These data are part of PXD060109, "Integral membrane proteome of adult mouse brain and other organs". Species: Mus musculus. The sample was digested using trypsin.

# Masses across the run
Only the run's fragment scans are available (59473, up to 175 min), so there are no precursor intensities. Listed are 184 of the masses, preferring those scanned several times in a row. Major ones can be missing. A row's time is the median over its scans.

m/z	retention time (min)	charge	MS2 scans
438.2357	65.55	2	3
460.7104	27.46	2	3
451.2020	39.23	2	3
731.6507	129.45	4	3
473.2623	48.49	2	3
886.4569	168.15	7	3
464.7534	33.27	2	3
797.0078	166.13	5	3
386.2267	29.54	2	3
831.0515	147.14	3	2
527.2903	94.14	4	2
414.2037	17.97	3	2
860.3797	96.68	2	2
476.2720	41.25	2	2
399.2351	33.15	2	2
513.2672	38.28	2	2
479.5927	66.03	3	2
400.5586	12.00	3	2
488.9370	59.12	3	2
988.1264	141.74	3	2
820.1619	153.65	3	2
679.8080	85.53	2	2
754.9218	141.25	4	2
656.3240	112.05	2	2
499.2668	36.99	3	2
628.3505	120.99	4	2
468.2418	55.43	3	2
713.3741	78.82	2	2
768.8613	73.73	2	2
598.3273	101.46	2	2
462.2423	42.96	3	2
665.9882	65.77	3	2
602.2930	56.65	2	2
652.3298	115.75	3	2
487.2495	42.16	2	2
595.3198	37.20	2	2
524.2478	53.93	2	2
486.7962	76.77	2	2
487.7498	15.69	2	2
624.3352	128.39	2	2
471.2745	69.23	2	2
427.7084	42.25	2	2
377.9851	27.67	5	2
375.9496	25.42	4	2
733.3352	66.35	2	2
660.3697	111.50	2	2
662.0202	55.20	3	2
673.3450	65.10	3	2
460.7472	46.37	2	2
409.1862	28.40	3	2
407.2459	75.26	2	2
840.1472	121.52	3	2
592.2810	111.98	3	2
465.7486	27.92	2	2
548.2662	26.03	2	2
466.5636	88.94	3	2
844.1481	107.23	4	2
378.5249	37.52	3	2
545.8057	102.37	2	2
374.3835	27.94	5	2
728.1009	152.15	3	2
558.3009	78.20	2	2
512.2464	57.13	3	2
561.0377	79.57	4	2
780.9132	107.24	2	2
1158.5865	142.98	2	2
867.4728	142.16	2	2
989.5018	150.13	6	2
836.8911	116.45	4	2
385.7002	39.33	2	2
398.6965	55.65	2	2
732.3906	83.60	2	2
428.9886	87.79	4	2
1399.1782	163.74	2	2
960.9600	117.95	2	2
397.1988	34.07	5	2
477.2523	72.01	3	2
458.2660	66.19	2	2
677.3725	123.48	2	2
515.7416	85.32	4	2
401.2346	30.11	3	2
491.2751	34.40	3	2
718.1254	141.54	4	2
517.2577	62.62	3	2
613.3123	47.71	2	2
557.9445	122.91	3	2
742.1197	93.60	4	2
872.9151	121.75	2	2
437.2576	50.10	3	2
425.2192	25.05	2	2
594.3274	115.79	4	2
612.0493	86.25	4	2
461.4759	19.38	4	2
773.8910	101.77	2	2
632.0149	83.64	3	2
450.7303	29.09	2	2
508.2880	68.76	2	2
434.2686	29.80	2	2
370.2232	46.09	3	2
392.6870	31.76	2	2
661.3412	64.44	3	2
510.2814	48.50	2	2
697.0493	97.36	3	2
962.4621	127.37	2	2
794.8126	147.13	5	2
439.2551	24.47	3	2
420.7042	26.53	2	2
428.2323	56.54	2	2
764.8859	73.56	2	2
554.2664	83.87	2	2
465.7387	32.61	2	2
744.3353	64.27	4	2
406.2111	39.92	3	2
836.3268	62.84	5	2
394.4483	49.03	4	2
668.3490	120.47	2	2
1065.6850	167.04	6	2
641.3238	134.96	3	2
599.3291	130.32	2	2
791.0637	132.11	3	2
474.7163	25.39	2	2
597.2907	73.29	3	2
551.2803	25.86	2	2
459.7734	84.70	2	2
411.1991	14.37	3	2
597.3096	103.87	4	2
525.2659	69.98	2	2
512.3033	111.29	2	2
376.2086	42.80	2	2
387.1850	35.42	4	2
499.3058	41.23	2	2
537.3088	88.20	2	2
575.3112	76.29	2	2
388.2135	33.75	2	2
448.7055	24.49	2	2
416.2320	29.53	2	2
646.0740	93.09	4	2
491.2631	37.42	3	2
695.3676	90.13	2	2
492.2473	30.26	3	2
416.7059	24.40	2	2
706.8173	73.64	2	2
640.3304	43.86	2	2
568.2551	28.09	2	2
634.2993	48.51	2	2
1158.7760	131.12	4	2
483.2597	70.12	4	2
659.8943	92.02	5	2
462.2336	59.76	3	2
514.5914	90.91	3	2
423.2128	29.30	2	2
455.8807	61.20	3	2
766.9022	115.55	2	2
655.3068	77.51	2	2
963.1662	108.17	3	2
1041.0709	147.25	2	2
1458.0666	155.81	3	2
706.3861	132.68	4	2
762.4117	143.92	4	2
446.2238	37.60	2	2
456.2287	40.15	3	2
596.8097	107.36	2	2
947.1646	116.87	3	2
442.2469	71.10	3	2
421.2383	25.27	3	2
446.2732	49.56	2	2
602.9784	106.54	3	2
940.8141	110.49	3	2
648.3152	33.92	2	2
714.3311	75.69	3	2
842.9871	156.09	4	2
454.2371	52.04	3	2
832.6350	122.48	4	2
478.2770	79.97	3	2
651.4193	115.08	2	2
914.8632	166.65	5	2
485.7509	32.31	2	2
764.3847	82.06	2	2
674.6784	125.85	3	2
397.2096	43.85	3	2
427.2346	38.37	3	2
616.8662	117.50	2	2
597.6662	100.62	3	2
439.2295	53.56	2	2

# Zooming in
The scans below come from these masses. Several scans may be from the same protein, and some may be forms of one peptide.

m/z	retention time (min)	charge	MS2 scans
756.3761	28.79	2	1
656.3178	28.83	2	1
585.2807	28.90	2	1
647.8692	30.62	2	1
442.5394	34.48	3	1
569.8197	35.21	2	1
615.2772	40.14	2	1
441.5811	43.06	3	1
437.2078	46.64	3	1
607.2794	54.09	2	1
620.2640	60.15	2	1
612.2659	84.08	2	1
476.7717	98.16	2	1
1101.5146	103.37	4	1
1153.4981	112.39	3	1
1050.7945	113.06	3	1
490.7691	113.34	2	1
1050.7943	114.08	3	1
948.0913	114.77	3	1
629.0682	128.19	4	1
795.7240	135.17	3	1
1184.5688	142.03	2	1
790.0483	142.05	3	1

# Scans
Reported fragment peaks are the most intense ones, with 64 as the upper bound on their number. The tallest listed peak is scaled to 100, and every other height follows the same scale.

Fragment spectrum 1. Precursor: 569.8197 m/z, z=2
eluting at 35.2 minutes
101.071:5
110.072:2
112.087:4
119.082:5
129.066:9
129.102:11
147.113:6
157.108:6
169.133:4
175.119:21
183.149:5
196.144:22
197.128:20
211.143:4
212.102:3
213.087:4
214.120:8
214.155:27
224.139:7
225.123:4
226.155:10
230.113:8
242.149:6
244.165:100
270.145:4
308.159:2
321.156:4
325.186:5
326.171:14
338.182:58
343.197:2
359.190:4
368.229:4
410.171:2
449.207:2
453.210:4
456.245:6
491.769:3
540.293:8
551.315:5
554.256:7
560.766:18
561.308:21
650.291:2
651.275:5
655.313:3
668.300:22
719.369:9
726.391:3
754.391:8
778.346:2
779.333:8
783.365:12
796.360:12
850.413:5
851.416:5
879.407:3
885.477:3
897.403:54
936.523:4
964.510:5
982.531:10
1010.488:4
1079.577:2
Suggested sequence: RPSGEQVPIR
Conf.: 90%
From: Glutamyl aminopeptidase (Enpep, P16406)
Labelled peaks:
| m/z | ion |
|---|---|
| 101.071 | immonium Q |
| 112.087 | immonium R-NH3 |
| 157.108 | y1-H2O |
| 175.119 | y1 |
| 368.229 | y3-NH3 |
| 491.769 | y9^2 |
| 561.308 | precursor-NH3^2 |
| 655.313 | b6 |
| 885.477 | y8 |
| 982.531 | y9 |
Another precursor seems to contribute: QITQNTDYR [z=2] - b2 242.149, y2 338.182, b3 343.197, y3 453.210, y4 554.256, y5 668.300, y6 796.360, y7 897.403, y8 1010.488

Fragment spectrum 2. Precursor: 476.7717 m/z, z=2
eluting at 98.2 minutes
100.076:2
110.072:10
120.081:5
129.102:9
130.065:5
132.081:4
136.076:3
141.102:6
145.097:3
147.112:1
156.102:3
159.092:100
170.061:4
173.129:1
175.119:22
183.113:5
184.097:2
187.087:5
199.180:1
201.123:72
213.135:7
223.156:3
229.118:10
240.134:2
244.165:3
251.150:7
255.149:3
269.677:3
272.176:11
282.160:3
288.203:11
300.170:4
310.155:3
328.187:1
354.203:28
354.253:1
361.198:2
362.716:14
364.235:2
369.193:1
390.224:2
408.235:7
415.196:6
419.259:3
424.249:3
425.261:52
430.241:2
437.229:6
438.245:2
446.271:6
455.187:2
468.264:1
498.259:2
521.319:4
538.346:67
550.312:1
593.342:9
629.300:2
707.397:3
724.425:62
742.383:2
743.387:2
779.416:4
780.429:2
Suggested sequence: DLWLHIR
Conf.: 99%
From: Glutamyl aminopeptidase (Enpep, P16406)
Labelled peaks:
| m/z | ion |
|---|---|
| 110.072 | immonium H |
| 159.092 | immonium W |
| 175.119 | y1 |
| 201.123 | a2 |
| 223.156 | int(LH-CO) |
| 229.118 | b2 |
| 251.150 | int(LH) |
| 269.677 | y4^2 |
| 272.176 | int(LW-CO) |
| 288.203 | y2 |
| 300.170 | int(LW) |
| 354.203 | y5-NH3^2 |
| 362.716 | y5^2 |
| 364.235 | int(LHI) |
| 408.235 | y3-NH3 |
| 415.196 | b3 |
| 419.259 | y6^2 |
| 425.261 | y3 |
| 437.229 | int(WLH) |
| 521.319 | y4-NH3 |
| 538.346 | y4 |
| 550.312 | int(LWLH) |
| 707.397 | y5-NH3 |
| 724.425 | y5 |

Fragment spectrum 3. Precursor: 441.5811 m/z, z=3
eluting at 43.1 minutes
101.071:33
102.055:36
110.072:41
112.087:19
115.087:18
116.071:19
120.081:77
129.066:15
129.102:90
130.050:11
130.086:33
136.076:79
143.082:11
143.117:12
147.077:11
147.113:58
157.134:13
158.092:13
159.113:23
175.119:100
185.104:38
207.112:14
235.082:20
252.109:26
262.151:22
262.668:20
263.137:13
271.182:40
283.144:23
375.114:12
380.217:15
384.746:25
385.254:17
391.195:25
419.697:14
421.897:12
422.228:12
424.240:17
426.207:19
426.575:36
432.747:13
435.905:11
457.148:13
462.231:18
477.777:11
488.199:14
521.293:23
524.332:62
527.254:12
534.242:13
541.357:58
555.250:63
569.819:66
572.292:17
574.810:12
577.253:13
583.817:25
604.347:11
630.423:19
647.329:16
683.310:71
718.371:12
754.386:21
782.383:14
Suggested sequence: [+27.9949]-RPSGEQVPIRR
Conf.: 85%
From: Glutamyl aminopeptidase (Enpep, P16406)
Labelled peaks:
| m/z | ion |
|---|---|
| 101.071 | immonium Q |
| 102.055 | immonium E |
| 112.087 | immonium R-NH3 |
| 158.092 | y1-NH3 |
| 175.119 | y1 |
| 185.104 | b1 |
| 262.668 | y4-NH3^2 |
| 271.182 | y4^2 |
| 380.217 | y10^3 |
| 384.746 | y6^2 |
| 426.207 | b4 |
| 435.905 | precursor-NH3^3 |
| 477.777 | y8^2 |
| 521.293 | y9^2 |
| 524.332 | y4-NH3 |
| 527.254 | a5 |
| 541.357 | y4 |
| 555.250 | b5 |
| 569.819 | y10^2 |
| 574.810 | b10^2 |
| 683.310 | b6 |
| 754.386 | a7 |
| 782.383 | b7 |

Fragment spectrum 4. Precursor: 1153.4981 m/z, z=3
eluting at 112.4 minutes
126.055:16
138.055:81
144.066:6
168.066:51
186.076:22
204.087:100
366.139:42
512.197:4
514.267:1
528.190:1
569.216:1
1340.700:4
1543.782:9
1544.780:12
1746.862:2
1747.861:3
Suggested sequence: no reliable match

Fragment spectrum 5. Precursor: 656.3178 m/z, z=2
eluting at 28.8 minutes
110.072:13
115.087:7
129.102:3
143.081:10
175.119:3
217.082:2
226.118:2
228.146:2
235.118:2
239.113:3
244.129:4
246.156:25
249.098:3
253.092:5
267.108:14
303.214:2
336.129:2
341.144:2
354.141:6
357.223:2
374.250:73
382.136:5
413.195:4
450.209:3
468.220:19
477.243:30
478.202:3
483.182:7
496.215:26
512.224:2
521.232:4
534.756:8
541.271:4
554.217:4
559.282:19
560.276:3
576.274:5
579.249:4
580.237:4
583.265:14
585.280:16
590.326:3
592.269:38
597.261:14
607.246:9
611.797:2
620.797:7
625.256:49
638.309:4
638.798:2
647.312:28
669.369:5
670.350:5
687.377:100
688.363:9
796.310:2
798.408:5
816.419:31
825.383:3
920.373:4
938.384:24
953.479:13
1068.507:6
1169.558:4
Suggested sequence: AATDHEPTDARK
Conf.: 99%
From: Glutamyl aminopeptidase (Enpep, P16406)
Labelled peaks:
| m/z | ion |
|---|---|
| 110.072 | immonium H |
| 115.087 | a2 |
| 129.102 | y1-H2O |
| 143.081 | b2 |
| 217.082 | int(TD) |
| 226.118 | b3-H2O |
| 228.146 | int(AR) |
| 239.113 | int(HE-CO) |
| 244.129 | b3 |
| 249.098 | int(HE-H2O) |
| 253.092 | int(DH) |
| 267.108 | int(HE) |
| 303.214 | y2 |
| 336.129 | int(TDH-H2O) |
| 341.144 | b4-H2O |
| 354.141 | int(TDH) |
| 357.223 | y3-NH3 |
| 374.250 | y3 |
| 382.136 | int(DHE) |
| 468.220 | a5 |
| 477.243 | y8^2 |
| 478.202 | b5-H2O |
| 483.182 | int(TDHE) |
| 496.215 | b5 |
| 534.756 | y9^2 |
| 541.271 | int(PTDAR) |
| 576.274 | y10-H2O^2 |
| 583.265 | b11^2 |
| 585.280 | y10^2 |
| 590.326 | y5 |
| 597.261 | a6 |
| 607.246 | b6-H2O |
| 611.797 | y11-H2O^2 |
| 620.797 | y11^2 |
| 625.256 | b6 |
| 647.312 | precursor-H2O^2 |
| 669.369 | y6-H2O |
| 670.350 | y6-NH3 |
| 687.377 | y6 |
| 798.408 | y7-H2O |
| 816.419 | y7 |
| 920.373 | b9-H2O |
| 938.384 | b9 |
| 953.479 | y8 |
| 1068.507 | y9 |
| 1169.558 | y10 |

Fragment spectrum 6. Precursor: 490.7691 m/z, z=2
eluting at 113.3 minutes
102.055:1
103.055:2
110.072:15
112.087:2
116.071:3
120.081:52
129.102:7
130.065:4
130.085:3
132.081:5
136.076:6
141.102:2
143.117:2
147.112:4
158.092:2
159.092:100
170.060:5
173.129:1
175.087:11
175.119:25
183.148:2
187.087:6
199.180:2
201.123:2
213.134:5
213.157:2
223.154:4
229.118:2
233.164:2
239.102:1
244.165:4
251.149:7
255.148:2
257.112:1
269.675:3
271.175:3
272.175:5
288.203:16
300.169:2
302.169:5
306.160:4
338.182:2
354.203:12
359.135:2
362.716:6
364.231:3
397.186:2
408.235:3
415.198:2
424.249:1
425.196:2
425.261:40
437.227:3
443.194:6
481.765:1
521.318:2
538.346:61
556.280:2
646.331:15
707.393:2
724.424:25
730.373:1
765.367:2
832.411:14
Relative to scan 2, this peptide measures about 27.99 Da heavier. Recurring here: scan 2's y1, y2, y3, y4, y4^2, y5 and y5^2. Shifted by that mass: that scan's b2 to 257.112, b3 to 443.194.
Suggested sequence: [+27.9949]-DLWLHIR
Conf.: 85%
From: Glutamyl aminopeptidase (Enpep, P16406)
Labelled peaks:
| m/z | ion |
|---|---|
| 110.072 | immonium H |
| 112.087 | immonium R-NH3 |
| 158.092 | y1-NH3 |
| 159.092 | immonium W |
| 175.119 | y1 |
| 223.154 | int(LH-CO) |
| 229.118 | a2 |
| 239.102 | b2-H2O |
| 251.149 | int(LH) |
| 257.112 | b2 |
| 269.675 | y4^2 |
| 271.175 | y2-NH3 |
| 272.175 | int(LW-CO) |
| 288.203 | y2 |
| 300.169 | int(LW) |
| 354.203 | y5-NH3^2 |
| 362.716 | y5^2 |
| 364.231 | int(LHI) |
| 408.235 | y3-NH3 |
| 415.198 | a3 |
| 425.261 | y3 |
| 437.227 | int(WLH) |
| 443.194 | b3 |
| 481.765 | precursor-H2O^2 |
| 521.318 | y4-NH3 |
| 538.346 | y4 |
| 556.280 | b4 |
| 707.393 | y5-NH3 |
| 724.424 | y5 |

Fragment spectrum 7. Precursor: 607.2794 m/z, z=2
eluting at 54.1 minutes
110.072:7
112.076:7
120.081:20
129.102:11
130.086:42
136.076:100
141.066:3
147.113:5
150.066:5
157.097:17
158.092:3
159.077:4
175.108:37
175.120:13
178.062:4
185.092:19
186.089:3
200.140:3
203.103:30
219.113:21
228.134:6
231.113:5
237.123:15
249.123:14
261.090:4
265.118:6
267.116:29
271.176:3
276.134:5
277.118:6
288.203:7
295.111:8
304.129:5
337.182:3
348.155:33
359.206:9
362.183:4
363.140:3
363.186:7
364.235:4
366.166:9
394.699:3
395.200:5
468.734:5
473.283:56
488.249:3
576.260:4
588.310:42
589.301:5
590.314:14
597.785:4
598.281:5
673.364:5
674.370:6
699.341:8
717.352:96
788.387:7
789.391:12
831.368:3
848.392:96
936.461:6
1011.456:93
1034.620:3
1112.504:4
Suggested sequence: TTYMEDGQIR
Conf.: 99%
From: Glutamyl aminopeptidase (Enpep, P16406)
Labelled peaks:
| m/z | ion |
|---|---|
| 136.076 | immonium Y |
| 158.092 | y1-NH3 |
| 175.108 | a2 |
| 175.120 | y1 |
| 185.092 | b2-H2O |
| 186.089 | int(GQ) |
| 203.103 | b2 |
| 237.123 | int(TY-CO) |
| 261.090 | int(ME) |
| 265.118 | int(TY) |
| 267.116 | int(YM-CO) |
| 271.176 | y2-NH3 |
| 288.203 | y2 |
| 295.111 | int(YM) |
| 348.155 | b3-H2O |
| 366.166 | b3 |
| 473.283 | y4 |
| 588.310 | y5 |
| 699.341 | y6-H2O |
| 717.352 | y6 |
| 831.368 | y7-NH3 |
| 848.392 | y7 |
| 1011.456 | y8 |
| 1112.504 | y9 |

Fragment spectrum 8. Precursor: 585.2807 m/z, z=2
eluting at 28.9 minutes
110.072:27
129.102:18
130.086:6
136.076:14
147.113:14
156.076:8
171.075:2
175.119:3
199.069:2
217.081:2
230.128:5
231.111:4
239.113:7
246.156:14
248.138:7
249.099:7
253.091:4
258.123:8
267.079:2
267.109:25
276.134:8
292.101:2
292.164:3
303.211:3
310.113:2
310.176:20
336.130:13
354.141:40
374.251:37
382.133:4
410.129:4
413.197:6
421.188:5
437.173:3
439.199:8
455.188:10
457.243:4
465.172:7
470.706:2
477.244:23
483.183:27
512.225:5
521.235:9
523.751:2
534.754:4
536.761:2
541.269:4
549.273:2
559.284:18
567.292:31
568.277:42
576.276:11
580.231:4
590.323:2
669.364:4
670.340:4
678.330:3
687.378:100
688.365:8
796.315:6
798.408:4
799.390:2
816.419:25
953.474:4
Against scan 5, this peptide measures about 142.07 Da lighter. The peaks in common include that scan's y2, y3, y5, y6, y7, y8, y8^2 and y9^2. Moved by the same mass, divided by the ion's charge: that scan's b5 to 354.141 (b3 here), b6 to 483.183 (b4 here), b9 to 796.315 (b7 here), b11^2 to 512.225 (b9^2 here).
Suggested sequence: TDHEPTDARK
Conf.: 99%
From: Glutamyl aminopeptidase (Enpep, P16406)
Labelled peaks:
| m/z | ion |
|---|---|
| 110.072 | immonium H |
| 129.102 | y1-H2O |
| 130.086 | y1-NH3 |
| 147.113 | y1 |
| 199.069 | b2-H2O |
| 217.081 | b2 |
| 239.113 | int(HE-CO) |
| 249.099 | int(HE-H2O) |
| 253.091 | int(DH) |
| 267.109 | int(HE) |
| 303.211 | y2 |
| 336.130 | b3-H2O |
| 354.141 | b3 |
| 374.251 | y3 |
| 382.133 | int(DHE) |
| 455.188 | a4 |
| 465.172 | b4-H2O |
| 477.244 | y8^2 |
| 483.183 | b4 |
| 512.225 | b9^2 |
| 534.754 | y9^2 |
| 541.269 | int(PTDAR) |
| 576.276 | precursor-H2O^2 |
| 580.231 | b5 |
| 590.323 | y5 |
| 669.364 | y6-H2O |
| 670.340 | y6-NH3 |
| 687.378 | y6 |
| 796.315 | b7 |
| 798.408 | y7-H2O |
| 799.390 | y7-NH3 |
| 816.419 | y7 |
| 953.474 | y8 |

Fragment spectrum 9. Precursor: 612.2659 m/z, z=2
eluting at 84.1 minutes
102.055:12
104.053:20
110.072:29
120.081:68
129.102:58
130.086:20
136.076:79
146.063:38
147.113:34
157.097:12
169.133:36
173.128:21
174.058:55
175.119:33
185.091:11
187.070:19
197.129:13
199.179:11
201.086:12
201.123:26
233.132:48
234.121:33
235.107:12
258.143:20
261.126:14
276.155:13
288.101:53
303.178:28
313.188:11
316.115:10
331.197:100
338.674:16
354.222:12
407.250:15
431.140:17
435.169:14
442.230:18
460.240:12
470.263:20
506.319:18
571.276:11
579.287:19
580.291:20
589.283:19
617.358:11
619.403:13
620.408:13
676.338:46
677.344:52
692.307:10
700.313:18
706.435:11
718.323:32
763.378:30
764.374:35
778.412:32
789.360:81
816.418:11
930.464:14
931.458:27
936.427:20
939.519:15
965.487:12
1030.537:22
Suggested sequence: [+42.0106]-MNFAEEEPSK
Conf.: 99%
From: Glutamyl aminopeptidase (Enpep, P16406)
Labelled peaks:
| m/z | ion |
|---|---|
| 102.055 | immonium E |
| 104.053 | immonium M |
| 120.081 | immonium F |
| 129.102 | y1-H2O |
| 130.086 | y1-NH3 |
| 146.063 | a1 |
| 147.113 | y1 |
| 174.058 | b1 |
| 288.101 | b2 |
| 313.188 | y3-H2O |
| 331.197 | y3 |
| 435.169 | b3 |
| 442.230 | y4-H2O |
| 460.240 | y4 |
| 571.276 | y5-H2O |
| 589.283 | y5 |
| 700.313 | y6-H2O |
| 718.323 | y6 |
| 789.360 | y7 |
| 936.427 | y8 |
Another precursor seems to contribute: IRHVISYSLSPFEQR [z=3] - y1 175.119, y2 303.178, b3 407.250, b4 506.319, y4 579.287, b5 619.403, y5 676.338, b6 706.435

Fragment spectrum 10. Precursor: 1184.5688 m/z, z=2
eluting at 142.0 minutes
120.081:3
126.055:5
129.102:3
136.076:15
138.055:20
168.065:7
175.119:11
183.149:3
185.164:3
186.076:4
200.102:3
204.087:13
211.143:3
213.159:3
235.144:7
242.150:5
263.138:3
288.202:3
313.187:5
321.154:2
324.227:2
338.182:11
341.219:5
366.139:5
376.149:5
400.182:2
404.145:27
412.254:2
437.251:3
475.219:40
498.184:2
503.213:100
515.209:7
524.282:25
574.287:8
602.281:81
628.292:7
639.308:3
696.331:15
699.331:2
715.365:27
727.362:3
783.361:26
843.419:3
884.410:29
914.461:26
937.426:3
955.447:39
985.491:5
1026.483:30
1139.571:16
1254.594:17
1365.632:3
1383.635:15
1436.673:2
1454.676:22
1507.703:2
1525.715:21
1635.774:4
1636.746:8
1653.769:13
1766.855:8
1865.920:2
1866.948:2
Suggested sequence: [-17.0265]-QEYVVIQAAEDLAATSGDSVYR
Conf.: 99%
From: Glutamyl aminopeptidase (Enpep, P16406)
Labelled peaks:
| m/z | ion |
|---|---|
| 136.076 | immonium Y |
| 175.119 | y1 |
| 185.164 | int(VI-CO) |
| 200.102 | int(QA) |
| 213.159 | int(VI) |
| 235.144 | int(YV-CO) |
| 242.150 | int(IQ) |
| 263.138 | int(YV) |
| 313.187 | int(IQA) |
| 321.154 | y2-NH3 |
| 338.182 | y2 |
| 341.219 | int(VIQ) |
| 376.149 | a3 |
| 400.182 | int(QAAE) |
| 404.145 | b3 |
| 412.254 | int(VIQA) |
| 437.251 | y3 |
| 475.219 | a4 |
| 503.213 | b4 |
| 524.282 | y4 |
| 574.287 | a5 |
| 602.281 | b5 |
| 639.308 | y5 |
| 696.331 | y6 |
| 715.365 | b6 |
| 783.361 | y7 |
| 843.419 | b7 |
| 884.410 | y8 |
| 914.461 | b8 |
| 955.447 | y9 |
| 985.491 | b9 |
| 1026.483 | y10 |
| 1139.571 | y11 |
| 1254.594 | y12 |
| 1365.632 | y13-H2O |
| 1383.635 | y13 |
| 1436.673 | y14-H2O |
| 1454.676 | y14 |
| 1507.703 | y15-H2O |
| 1525.715 | y15 |
| 1636.746 | y16-NH3 |
| 1653.769 | y16 |
| 1766.855 | y17 |
| 1865.920 | y18 |

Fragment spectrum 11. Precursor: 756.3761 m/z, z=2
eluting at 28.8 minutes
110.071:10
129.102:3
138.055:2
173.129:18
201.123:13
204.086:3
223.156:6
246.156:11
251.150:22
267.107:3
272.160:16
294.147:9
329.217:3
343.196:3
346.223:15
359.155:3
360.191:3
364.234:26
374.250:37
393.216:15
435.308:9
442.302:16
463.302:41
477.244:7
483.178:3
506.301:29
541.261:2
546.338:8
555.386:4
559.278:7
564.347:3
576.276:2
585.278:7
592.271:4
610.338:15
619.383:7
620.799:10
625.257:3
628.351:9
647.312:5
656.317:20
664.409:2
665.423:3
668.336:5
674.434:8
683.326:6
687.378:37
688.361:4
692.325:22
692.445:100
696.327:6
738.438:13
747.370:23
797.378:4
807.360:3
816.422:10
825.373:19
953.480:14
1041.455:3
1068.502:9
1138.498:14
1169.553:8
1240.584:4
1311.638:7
Relative to scan 5, this peptide measures about 200.12 Da heavier. Shared peaks include that scan's y6, y7, y8, y8^2, y9, y10, y10^2 and y11^2. Moved by the same mass, divided by the ion's charge: that scan's b2 to 343.196 (b4 here), b5 to 696.327 (b7 here), b6 to 825.373 (b8 here), b9 to 1138.498 (b11 here), b11^2 to 683.326 (b13^2 here).
Suggested sequence: SIAATDHEPTDARK
Conf.: 99%
From: Glutamyl aminopeptidase (Enpep, P16406)
Labelled peaks:
| m/z | ion |
|---|---|
| 110.071 | immonium H |
| 129.102 | y1-H2O |
| 173.129 | a2 |
| 201.123 | b2 |
| 267.107 | int(HE) |
| 272.160 | b3 |
| 343.196 | b4 |
| 359.155 | int(AATD) |
| 374.250 | y3 |
| 477.244 | y8^2 |
| 541.261 | b6-H2O |
| 559.278 | b6 |
| 576.276 | y10-H2O^2 |
| 585.278 | y10^2 |
| 620.799 | y11^2 |
| 647.312 | y12-H2O^2 |
| 656.317 | y12^2 |
| 668.336 | a7 |
| 683.326 | b13^2 |
| 687.378 | y6 |
| 696.327 | b7 |
| 747.370 | precursor-H2O^2 |
| 797.378 | a8 |
| 807.360 | b8-H2O |
| 816.422 | y7 |
| 825.373 | b8 |
| 953.480 | y8 |
| 1068.502 | y9 |
| 1138.498 | b11 |
| 1169.553 | y10 |
| 1240.584 | y11 |
| 1311.638 | y12 |

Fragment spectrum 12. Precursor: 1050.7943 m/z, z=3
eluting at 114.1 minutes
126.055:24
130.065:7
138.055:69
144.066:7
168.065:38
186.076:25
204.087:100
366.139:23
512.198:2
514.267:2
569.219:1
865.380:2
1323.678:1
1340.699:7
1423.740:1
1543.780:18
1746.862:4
Suggested sequence: unassigned

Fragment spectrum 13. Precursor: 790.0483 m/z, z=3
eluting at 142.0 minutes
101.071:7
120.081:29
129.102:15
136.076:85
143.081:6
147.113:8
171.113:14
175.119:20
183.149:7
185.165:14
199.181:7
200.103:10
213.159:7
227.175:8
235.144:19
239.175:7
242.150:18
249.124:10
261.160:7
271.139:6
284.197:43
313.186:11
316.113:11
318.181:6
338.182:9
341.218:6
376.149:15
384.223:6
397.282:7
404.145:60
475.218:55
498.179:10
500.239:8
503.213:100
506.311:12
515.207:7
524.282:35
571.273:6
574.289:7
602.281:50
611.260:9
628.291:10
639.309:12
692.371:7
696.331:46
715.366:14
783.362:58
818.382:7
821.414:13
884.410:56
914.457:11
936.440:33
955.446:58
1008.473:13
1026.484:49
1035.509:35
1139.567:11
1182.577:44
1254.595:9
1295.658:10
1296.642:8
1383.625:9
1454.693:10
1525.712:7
Same neutral mass as scan 10, in a different charge state and at about the same time. Shared peaks include that scan's y6, y7, y8, y9, y10, y11, y12 and y15.
Suggested sequence: [-17.0265]-QEYVVIQAAEDLAATSGDSVYR
Conf.: 99%
From: Glutamyl aminopeptidase (Enpep, P16406)
Labelled peaks:
| m/z | ion |
|---|---|
| 101.071 | immonium Q |
| 136.076 | immonium Y |
| 143.081 | int(AA) |
| 175.119 | y1 |
| 185.165 | int(VI-CO) |
| 200.103 | int(QA) |
| 213.159 | int(VI) |
| 242.150 | int(IQ) |
| 271.139 | int(QAA) |
| 313.186 | int(IQA) |
| 316.113 | int(AED) |
| 338.182 | y2 |
| 341.218 | int(VIQ) |
| 376.149 | a3 |
| 384.223 | int(IQAA) |
| 404.145 | b3 |
| 475.218 | a4 |
| 503.213 | b4 |
| 524.282 | y4 |
| 574.289 | a5 |
| 602.281 | b5 |
| 639.309 | y5 |
| 696.331 | y6 |
| 715.366 | b6 |
| 783.362 | y7 |
| 818.382 | y16-H2O^2 |
| 884.410 | y8 |
| 914.457 | b8 |
| 955.446 | y9 |
| 1008.473 | y10-H2O |
| 1026.484 | y10 |
| 1139.567 | y11 |
| 1254.595 | y12 |
| 1525.712 | y15 |
Another precursor seems to contribute: GLLLFVDEADAFLR [z=2] - b2 171.113, b3 284.197, b4 397.282, y4 506.311, y6 692.371, y7 821.414, y8 936.440, y9 1035.509, y10 1182.577, y11 1295.658

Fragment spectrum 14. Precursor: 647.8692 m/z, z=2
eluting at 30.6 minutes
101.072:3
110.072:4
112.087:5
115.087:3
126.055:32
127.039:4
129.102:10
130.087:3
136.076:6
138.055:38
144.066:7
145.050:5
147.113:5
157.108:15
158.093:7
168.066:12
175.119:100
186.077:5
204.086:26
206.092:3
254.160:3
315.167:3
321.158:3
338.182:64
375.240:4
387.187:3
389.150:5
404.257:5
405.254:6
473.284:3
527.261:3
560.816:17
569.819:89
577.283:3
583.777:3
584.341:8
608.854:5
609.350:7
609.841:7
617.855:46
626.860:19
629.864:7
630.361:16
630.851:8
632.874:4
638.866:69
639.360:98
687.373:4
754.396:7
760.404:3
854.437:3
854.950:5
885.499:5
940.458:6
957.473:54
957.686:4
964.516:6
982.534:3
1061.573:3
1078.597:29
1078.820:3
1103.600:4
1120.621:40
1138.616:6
Relative to scan 3, this peptide measures about 28.00 Da lighter. The peaks in common include that scan's y1 and y10^2. Moved by the same mass, divided by the ion's charge: that scan's b5 to 527.261, b7 to 754.396, b10^2 to 560.816.
Suggested sequence: RPSGEQVPIRR
Conf.: 90%
From: Glutamyl aminopeptidase (Enpep, P16406)
Labelled peaks:
| m/z | ion |
|---|---|
| 101.072 | immonium Q |
| 112.087 | immonium R-NH3 |
| 157.108 | y1-H2O |
| 158.093 | y1-NH3 |
| 175.119 | y1 |
| 254.160 | b2 |
| 527.261 | b5 |
| 560.816 | b10^2 |
| 569.819 | y10^2 |
| 638.866 | precursor-H2O^2 |
| 639.360 | precursor-NH3^2 |
| 754.396 | b7 |
| 964.516 | b9 |
| 1103.600 | b10-NH3 |
| 1120.621 | b10 |
| 1138.616 | y10 |

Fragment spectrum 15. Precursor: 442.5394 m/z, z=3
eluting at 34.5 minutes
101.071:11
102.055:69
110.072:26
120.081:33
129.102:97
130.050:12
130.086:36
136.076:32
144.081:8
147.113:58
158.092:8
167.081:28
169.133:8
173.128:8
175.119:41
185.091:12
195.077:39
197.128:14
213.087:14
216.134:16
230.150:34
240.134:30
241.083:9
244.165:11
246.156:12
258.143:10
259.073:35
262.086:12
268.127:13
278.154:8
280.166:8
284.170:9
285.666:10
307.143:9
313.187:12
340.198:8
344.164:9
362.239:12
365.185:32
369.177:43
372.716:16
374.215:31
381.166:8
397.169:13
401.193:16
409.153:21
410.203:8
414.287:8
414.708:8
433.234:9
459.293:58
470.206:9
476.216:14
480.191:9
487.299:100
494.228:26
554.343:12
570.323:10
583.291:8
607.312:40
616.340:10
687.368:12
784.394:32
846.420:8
Suggested sequence: M[+15.9949]NFAEEEPSKK
Conf.: 99%
From: Glutamyl aminopeptidase (Enpep, P16406)
Labelled peaks:
| m/z | ion |
|---|---|
| 102.055 | immonium E |
| 120.081 | immonium F |
| 129.102 | y1-H2O |
| 130.086 | y1-NH3 |
| 147.113 | y1 |
| 230.150 | y4^2 |
| 262.086 | b2 |
| 285.666 | y5-H2O^2 |
| 313.187 | int(PSK) |
| 362.239 | y3 |
| 409.153 | b3 |
| 414.708 | y7-H2O^2 |
| 459.293 | y4 |
| 480.191 | b4 |
| 570.323 | y5-H2O |
| 846.420 | y7 |

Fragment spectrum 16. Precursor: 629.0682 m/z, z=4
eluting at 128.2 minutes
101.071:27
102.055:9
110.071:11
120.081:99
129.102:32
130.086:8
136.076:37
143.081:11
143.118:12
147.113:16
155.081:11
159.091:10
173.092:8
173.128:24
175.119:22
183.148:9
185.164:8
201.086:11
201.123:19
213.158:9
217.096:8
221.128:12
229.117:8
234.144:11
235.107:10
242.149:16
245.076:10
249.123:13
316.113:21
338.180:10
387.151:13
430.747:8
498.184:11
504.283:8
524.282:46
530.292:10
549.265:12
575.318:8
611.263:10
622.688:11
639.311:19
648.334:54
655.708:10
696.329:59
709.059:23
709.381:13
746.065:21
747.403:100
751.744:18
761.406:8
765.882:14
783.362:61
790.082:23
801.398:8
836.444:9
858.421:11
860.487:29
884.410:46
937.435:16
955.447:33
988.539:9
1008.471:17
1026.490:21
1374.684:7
Against scan 13, the neutral mass is about 145.12 Da heavier. The peaks in common include scan 13's y2, y4, y5, y6, y7, y8, y9 and y10. Moved by the same mass: scan 13's b3 to 549.265 (b4 here), b4 to 648.334 (b5 here), b5 to 747.403 (b6 here), b6 to 860.487 (b7 here).
Suggested sequence: KQEYVVIQAAEDLAATSGDSVYR
Conf.: 99%
From: Glutamyl aminopeptidase (Enpep, P16406)
Labelled peaks:
| m/z | ion |
|---|---|
| 101.071 | immonium Q |
| 102.055 | immonium E |
| 120.081 | b2-H2O^2 |
| 136.076 | immonium Y |
| 143.081 | int(AA) |
| 155.081 | int(AT-H2O) |
| 173.092 | int(AT) |
| 175.119 | y1 |
| 185.164 | int(VI-CO) |
| 201.086 | int(AE) |
| 201.123 | int(DL-CO) |
| 213.158 | int(VI) |
| 229.117 | int(DL) |
| 242.149 | int(IQ) |
| 245.076 | int(ED) |
| 316.113 | int(AED) |
| 338.180 | y2 |
| 387.151 | int(AAED) |
| 430.747 | b7^2 |
| 524.282 | y4 |
| 530.292 | b9^2 |
| 549.265 | b4 |
| 639.311 | y5 |
| 648.334 | b5 |
| 696.329 | y6 |
| 747.403 | b6 |
| 783.362 | y7 |
| 860.487 | b7 |
| 884.410 | y8 |
| 937.435 | y9-H2O |
| 955.447 | y9 |
| 988.539 | b8 |
| 1008.471 | y10-H2O |
| 1026.490 | y10 |
| 1374.684 | b12 |

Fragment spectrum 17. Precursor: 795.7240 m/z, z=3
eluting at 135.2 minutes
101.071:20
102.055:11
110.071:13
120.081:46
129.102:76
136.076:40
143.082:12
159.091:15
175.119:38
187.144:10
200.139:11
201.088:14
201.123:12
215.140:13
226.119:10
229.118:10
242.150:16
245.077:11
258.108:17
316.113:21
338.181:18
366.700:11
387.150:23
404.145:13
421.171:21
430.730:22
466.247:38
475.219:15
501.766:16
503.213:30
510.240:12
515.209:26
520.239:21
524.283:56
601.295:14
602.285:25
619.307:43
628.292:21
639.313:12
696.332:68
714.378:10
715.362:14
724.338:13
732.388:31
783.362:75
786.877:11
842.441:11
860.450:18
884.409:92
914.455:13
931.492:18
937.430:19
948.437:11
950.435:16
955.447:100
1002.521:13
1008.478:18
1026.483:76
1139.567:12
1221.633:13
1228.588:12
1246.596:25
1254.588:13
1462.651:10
Relative to scan 13, this peptide measures about 17.03 Da heavier. Recurring here: that scan's y5, y6, y7, y8, y9, y10, y11 and y12. Moved by the same mass: that scan's b3 to 421.171, b4 to 520.239, b5 to 619.307, b6 to 732.388, b8 to 931.492.
Suggested sequence: QEYVVIQAAEDLAATSGDSVYR
Conf.: 99%
From: Glutamyl aminopeptidase (Enpep, P16406)
Labelled peaks:
| m/z | ion |
|---|---|
| 101.071 | a1 |
| 102.055 | immonium E |
| 136.076 | immonium Y |
| 143.082 | int(AA) |
| 175.119 | y1 |
| 201.088 | int(AE) |
| 201.123 | int(DL-CO) |
| 229.118 | int(DL) |
| 242.150 | int(IQ) |
| 245.077 | int(ED) |
| 258.108 | b2 |
| 316.113 | int(AED) |
| 338.181 | y2 |
| 387.150 | int(AAED) |
| 404.145 | b3-NH3 |
| 421.171 | b3 |
| 503.213 | b4-NH3 |
| 520.239 | b4 |
| 524.283 | y4 |
| 601.295 | b5-H2O |
| 602.285 | b5-NH3 |
| 619.307 | b5 |
| 639.313 | y5 |
| 696.332 | y6 |
| 714.378 | b6-H2O |
| 715.362 | b6-NH3 |
| 732.388 | b6 |
| 783.362 | y7 |
| 842.441 | b7-H2O |
| 860.450 | b7 |
| 884.409 | y8 |
| 914.455 | b8-NH3 |
| 931.492 | b8 |
| 937.430 | y9-H2O |
| 955.447 | y9 |
| 1002.521 | b9 |
| 1008.478 | y10-H2O |
| 1026.483 | y10 |
| 1139.567 | y11 |
| 1228.588 | b11-H2O |
| 1246.596 | b11 |
| 1254.588 | y12 |

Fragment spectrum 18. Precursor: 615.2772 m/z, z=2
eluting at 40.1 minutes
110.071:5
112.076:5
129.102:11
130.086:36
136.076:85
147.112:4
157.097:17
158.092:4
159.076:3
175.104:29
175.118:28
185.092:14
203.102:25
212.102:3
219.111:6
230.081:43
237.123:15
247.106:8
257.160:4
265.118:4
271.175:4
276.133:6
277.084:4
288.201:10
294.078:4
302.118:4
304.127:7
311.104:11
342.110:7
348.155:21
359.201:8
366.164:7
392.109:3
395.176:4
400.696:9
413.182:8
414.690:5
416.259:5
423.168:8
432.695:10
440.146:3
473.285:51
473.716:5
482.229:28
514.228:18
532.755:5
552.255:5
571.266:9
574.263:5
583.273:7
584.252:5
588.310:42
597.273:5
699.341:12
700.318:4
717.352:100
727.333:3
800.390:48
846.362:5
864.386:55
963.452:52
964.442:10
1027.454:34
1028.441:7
Compared with scan 7, the neutral mass is about 16.00 Da heavier. The peaks in common include scan 7's b2, b3, y1, y2, y4, y5 and y6. Moved by the same mass: scan 7's y7 to 864.386, y8 to 1027.454.
Suggested sequence: TTYM[+15.9949]EDGQIR
Conf.: 99%
From: Glutamyl aminopeptidase (Enpep, P16406)
Labelled peaks:
| m/z | ion |
|---|---|
| 136.076 | immonium Y |
| 158.092 | y1-NH3 |
| 175.118 | y1 |
| 185.092 | b2-H2O |
| 203.102 | b2 |
| 237.123 | int(TY-CO) |
| 247.106 | int(TY-H2O) |
| 265.118 | int(TY) |
| 271.175 | y2-NH3 |
| 277.084 | int(M[+15.9949]E) |
| 288.201 | y2 |
| 311.104 | int(YM[+15.9949]) |
| 348.155 | b3-H2O |
| 366.164 | b3 |
| 392.109 | int(M[+15.9949]ED) |
| 400.696 | y7-CH4SO^2 |
| 416.259 | y3 |
| 432.695 | y7^2 |
| 440.146 | int(YM[+15.9949]E) |
| 473.285 | y4 |
| 482.229 | y8-CH4SO^2 |
| 514.228 | y8^2 |
| 583.273 | precursor-CH4SO^2 |
| 588.310 | y5 |
| 699.341 | y6-H2O |
| 700.318 | y6-NH3 |
| 717.352 | y6 |
| 800.390 | y7-CH4SO |
| 846.362 | y7-H2O |
| 864.386 | y7 |
| 963.452 | y8-CH4SO |
| 1027.454 | y8 |

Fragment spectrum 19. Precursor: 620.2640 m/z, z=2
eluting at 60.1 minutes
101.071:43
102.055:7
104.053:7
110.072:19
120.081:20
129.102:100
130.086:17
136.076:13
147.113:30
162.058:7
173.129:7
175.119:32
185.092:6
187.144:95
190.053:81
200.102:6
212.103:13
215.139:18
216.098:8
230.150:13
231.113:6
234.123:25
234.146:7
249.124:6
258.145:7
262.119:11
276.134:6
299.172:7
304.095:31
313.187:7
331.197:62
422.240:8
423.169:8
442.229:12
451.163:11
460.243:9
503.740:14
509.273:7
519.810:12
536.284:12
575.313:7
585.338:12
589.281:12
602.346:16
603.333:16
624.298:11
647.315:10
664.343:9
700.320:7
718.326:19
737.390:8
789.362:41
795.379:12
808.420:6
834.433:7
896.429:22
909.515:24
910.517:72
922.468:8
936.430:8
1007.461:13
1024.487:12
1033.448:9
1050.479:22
Against scan 9, this peptide measures about 16.00 Da heavier. Shared peaks include that scan's y1, y3, y4, y5, y6, y7 and y8. Moved by the same mass: scan 9's b1 to 190.053, b2 to 304.095, b3 to 451.163.
Suggested sequence: [+42.0106]-M[+15.9949]NFAEEEPSK
Conf.: 99%
From: Glutamyl aminopeptidase (Enpep, P16406)
Labelled peaks:
| m/z | ion |
|---|---|
| 102.055 | immonium E |
| 104.053 | immonium M |
| 120.081 | immonium F |
| 129.102 | y1-H2O |
| 130.086 | y1-NH3 |
| 147.113 | y1 |
| 162.058 | a1 |
| 190.053 | b1 |
| 234.146 | y2 |
| 304.095 | b2 |
| 313.187 | y3-H2O |
| 331.197 | y3 |
| 423.169 | a3 |
| 442.229 | y4-H2O |
| 451.163 | b3 |
| 460.243 | y4 |
| 589.281 | y5 |
| 700.320 | y6-H2O |
| 718.326 | y6 |
| 789.362 | y7 |
| 936.430 | y8 |
| 1033.448 | y9-NH3 |
| 1050.479 | y9 |

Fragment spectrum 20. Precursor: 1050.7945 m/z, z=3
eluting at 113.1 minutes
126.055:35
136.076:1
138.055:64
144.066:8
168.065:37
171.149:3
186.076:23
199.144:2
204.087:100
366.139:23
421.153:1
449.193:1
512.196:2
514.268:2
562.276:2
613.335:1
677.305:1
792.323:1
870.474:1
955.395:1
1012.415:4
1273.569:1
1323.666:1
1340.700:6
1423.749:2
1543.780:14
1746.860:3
Suggested sequence: GWLN[+1809.6661]GSLVGFYK
Conf.: 90%
From: Glutamyl aminopeptidase (Enpep, P16406)
Labelled peaks:
| m/z | ion |
|---|---|
| 136.076 | immonium Y |
| 138.055 | ox HexNAc fragment |
| 144.066 | ox HexNAc fragment |
| 168.065 | ox HexNAc-2H2O |
| 186.076 | ox HexNAc-H2O |
| 204.087 | ox HexNAc |
| 366.139 | ox HexHexNAc |
| 512.196 | ox HexHexNAcFuc |
| 514.268 | y4 |
| 613.335 | y5 |
| 870.474 | y8 |
| 1340.700 | Y0 |
| 1543.780 | Y1 |
| 1746.860 | Y2 |

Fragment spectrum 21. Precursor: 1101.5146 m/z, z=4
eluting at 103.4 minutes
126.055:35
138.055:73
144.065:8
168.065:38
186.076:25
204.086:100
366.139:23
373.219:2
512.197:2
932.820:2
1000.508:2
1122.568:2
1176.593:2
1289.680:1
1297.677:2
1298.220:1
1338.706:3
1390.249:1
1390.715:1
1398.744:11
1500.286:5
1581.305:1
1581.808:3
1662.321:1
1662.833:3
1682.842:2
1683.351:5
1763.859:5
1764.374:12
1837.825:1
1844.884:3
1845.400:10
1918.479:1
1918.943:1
Suggested sequence: no peptide assigned

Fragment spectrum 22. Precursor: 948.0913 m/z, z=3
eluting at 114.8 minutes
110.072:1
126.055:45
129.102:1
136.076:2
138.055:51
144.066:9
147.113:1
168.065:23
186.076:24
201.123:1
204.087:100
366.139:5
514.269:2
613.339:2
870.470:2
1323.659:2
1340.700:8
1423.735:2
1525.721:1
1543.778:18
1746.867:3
Suggested sequence: GWLN[+1501.5553]GSLVGFYK
Conf.: 90%
From: Glutamyl aminopeptidase (Enpep, P16406)
Labelled peaks:
| m/z | ion |
|---|---|
| 129.102 | y1-H2O |
| 136.076 | immonium Y |
| 138.055 | ox HexNAc fragment |
| 144.066 | ox HexNAc fragment |
| 147.113 | y1 |
| 168.065 | ox HexNAc-2H2O |
| 186.076 | ox HexNAc-H2O |
| 201.123 | int(SL) |
| 204.087 | ox HexNAc |
| 366.139 | ox HexHexNAc |
| 514.269 | y4 |
| 613.339 | y5 |
| 870.470 | y8 |
| 1340.700 | Y0 |
| 1543.778 | Y1 |
| 1746.867 | Y2 |

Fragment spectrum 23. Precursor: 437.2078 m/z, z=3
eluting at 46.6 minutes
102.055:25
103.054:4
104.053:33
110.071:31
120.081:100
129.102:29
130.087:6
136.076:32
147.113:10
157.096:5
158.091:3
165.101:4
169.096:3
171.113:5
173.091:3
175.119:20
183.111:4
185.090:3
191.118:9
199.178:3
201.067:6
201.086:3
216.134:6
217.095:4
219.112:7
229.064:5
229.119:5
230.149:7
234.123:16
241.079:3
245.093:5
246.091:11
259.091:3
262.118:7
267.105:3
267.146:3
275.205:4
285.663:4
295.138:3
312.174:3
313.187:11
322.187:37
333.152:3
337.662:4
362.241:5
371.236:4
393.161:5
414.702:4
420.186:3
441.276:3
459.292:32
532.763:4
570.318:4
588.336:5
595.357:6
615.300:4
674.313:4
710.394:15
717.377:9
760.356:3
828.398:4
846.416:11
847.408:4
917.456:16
Against scan 15, the neutral mass is about 15.99 Da lighter. The peaks in common include that scan's y1, y3, y4, y4^2 and y7. Shifted by that mass: that scan's b2 to 246.091, b3 to 393.161.
Suggested sequence: MNFAEEEPSKK
Conf.: 99%
From: Glutamyl aminopeptidase (Enpep, P16406)
Labelled peaks:
| m/z | ion |
|---|---|
| 102.055 | immonium E |
| 104.053 | immonium M |
| 120.081 | immonium F |
| 129.102 | y1-H2O |
| 130.087 | y1-NH3 |
| 147.113 | y1 |
| 157.096 | int(PS-CO) |
| 173.091 | int(AE-CO) |
| 185.090 | int(PS) |
| 191.118 | int(FA-CO) |
| 201.086 | int(AE) |
| 216.134 | int(SK) |
| 219.112 | int(FA) |
| 229.064 | b2-NH3 |
| 230.149 | y4^2 |
| 234.123 | int(NF-CO) |
| 241.079 | int(EE-H2O) |
| 246.091 | b2 |
| 259.091 | int(EE) |
| 262.118 | int(NF) |
| 275.205 | y2 |
| 285.663 | y5-H2O^2 |
| 313.187 | int(PSK) |
| 362.241 | y3 |
| 393.161 | b3 |
| 414.702 | y7-H2O^2 |
| 441.276 | y4-H2O |
| 459.292 | y4 |
| 532.763 | y9^2 |
| 570.318 | y5-H2O |
| 588.336 | y5 |
| 717.377 | y6 |
| 828.398 | y7-H2O |
| 846.416 | y7 |
| 917.456 | y8 |

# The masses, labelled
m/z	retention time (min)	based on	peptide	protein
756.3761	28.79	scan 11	SIAATDHEPTDARK	Enpep
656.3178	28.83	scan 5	AATDHEPTDARK	Enpep
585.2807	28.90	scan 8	TDHEPTDARK	Enpep
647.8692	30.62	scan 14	RPSGEQVPIRR	Enpep
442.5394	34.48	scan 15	M[+15.9949]NFAEEEPSKK	Enpep
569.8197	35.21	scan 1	RPSGEQVPIR	Enpep
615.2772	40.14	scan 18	TTYM[+15.9949]EDGQIR	Enpep
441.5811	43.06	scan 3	[+27.9949]-RPSGEQVPIRR	Enpep
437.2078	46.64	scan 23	MNFAEEEPSKK	Enpep
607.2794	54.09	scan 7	TTYMEDGQIR	Enpep
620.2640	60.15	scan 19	[+42.0106]-M[+15.9949]NFAEEEPSK	Enpep
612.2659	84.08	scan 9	[+42.0106]-MNFAEEEPSK	Enpep
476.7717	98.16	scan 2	DLWLHIR	Enpep
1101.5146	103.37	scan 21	unassigned	-
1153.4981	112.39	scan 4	unassigned	-
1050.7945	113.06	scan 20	GWLN[+1809.6661]GSLVGFYK	Enpep
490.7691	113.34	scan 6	[+27.9949]-DLWLHIR	Enpep
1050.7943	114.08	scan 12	unassigned	-
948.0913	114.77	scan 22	GWLN[+1501.5553]GSLVGFYK	Enpep
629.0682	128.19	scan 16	KQEYVVIQAAEDLAATSGDSVYR	Enpep
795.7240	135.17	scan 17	QEYVVIQAAEDLAATSGDSVYR	Enpep
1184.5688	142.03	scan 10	[-17.0265]-QEYVVIQAAEDLAATSGDSVYR	Enpep
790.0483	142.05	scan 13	[-17.0265]-QEYVVIQAAEDLAATSGDSVYR	Enpep

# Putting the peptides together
- Scans 1, 2, 3, 5, 6, 7, 8, 9, 10, 11, 13, 14, 15, 16, 17, 18, 19, 20, 22 and 23: 12 peptides of Glutamyl aminopeptidase (Enpep, P16406). These scans cover residues 1-11, 123-129, 141-151, 157-179 and 186-221 of its 945 residues.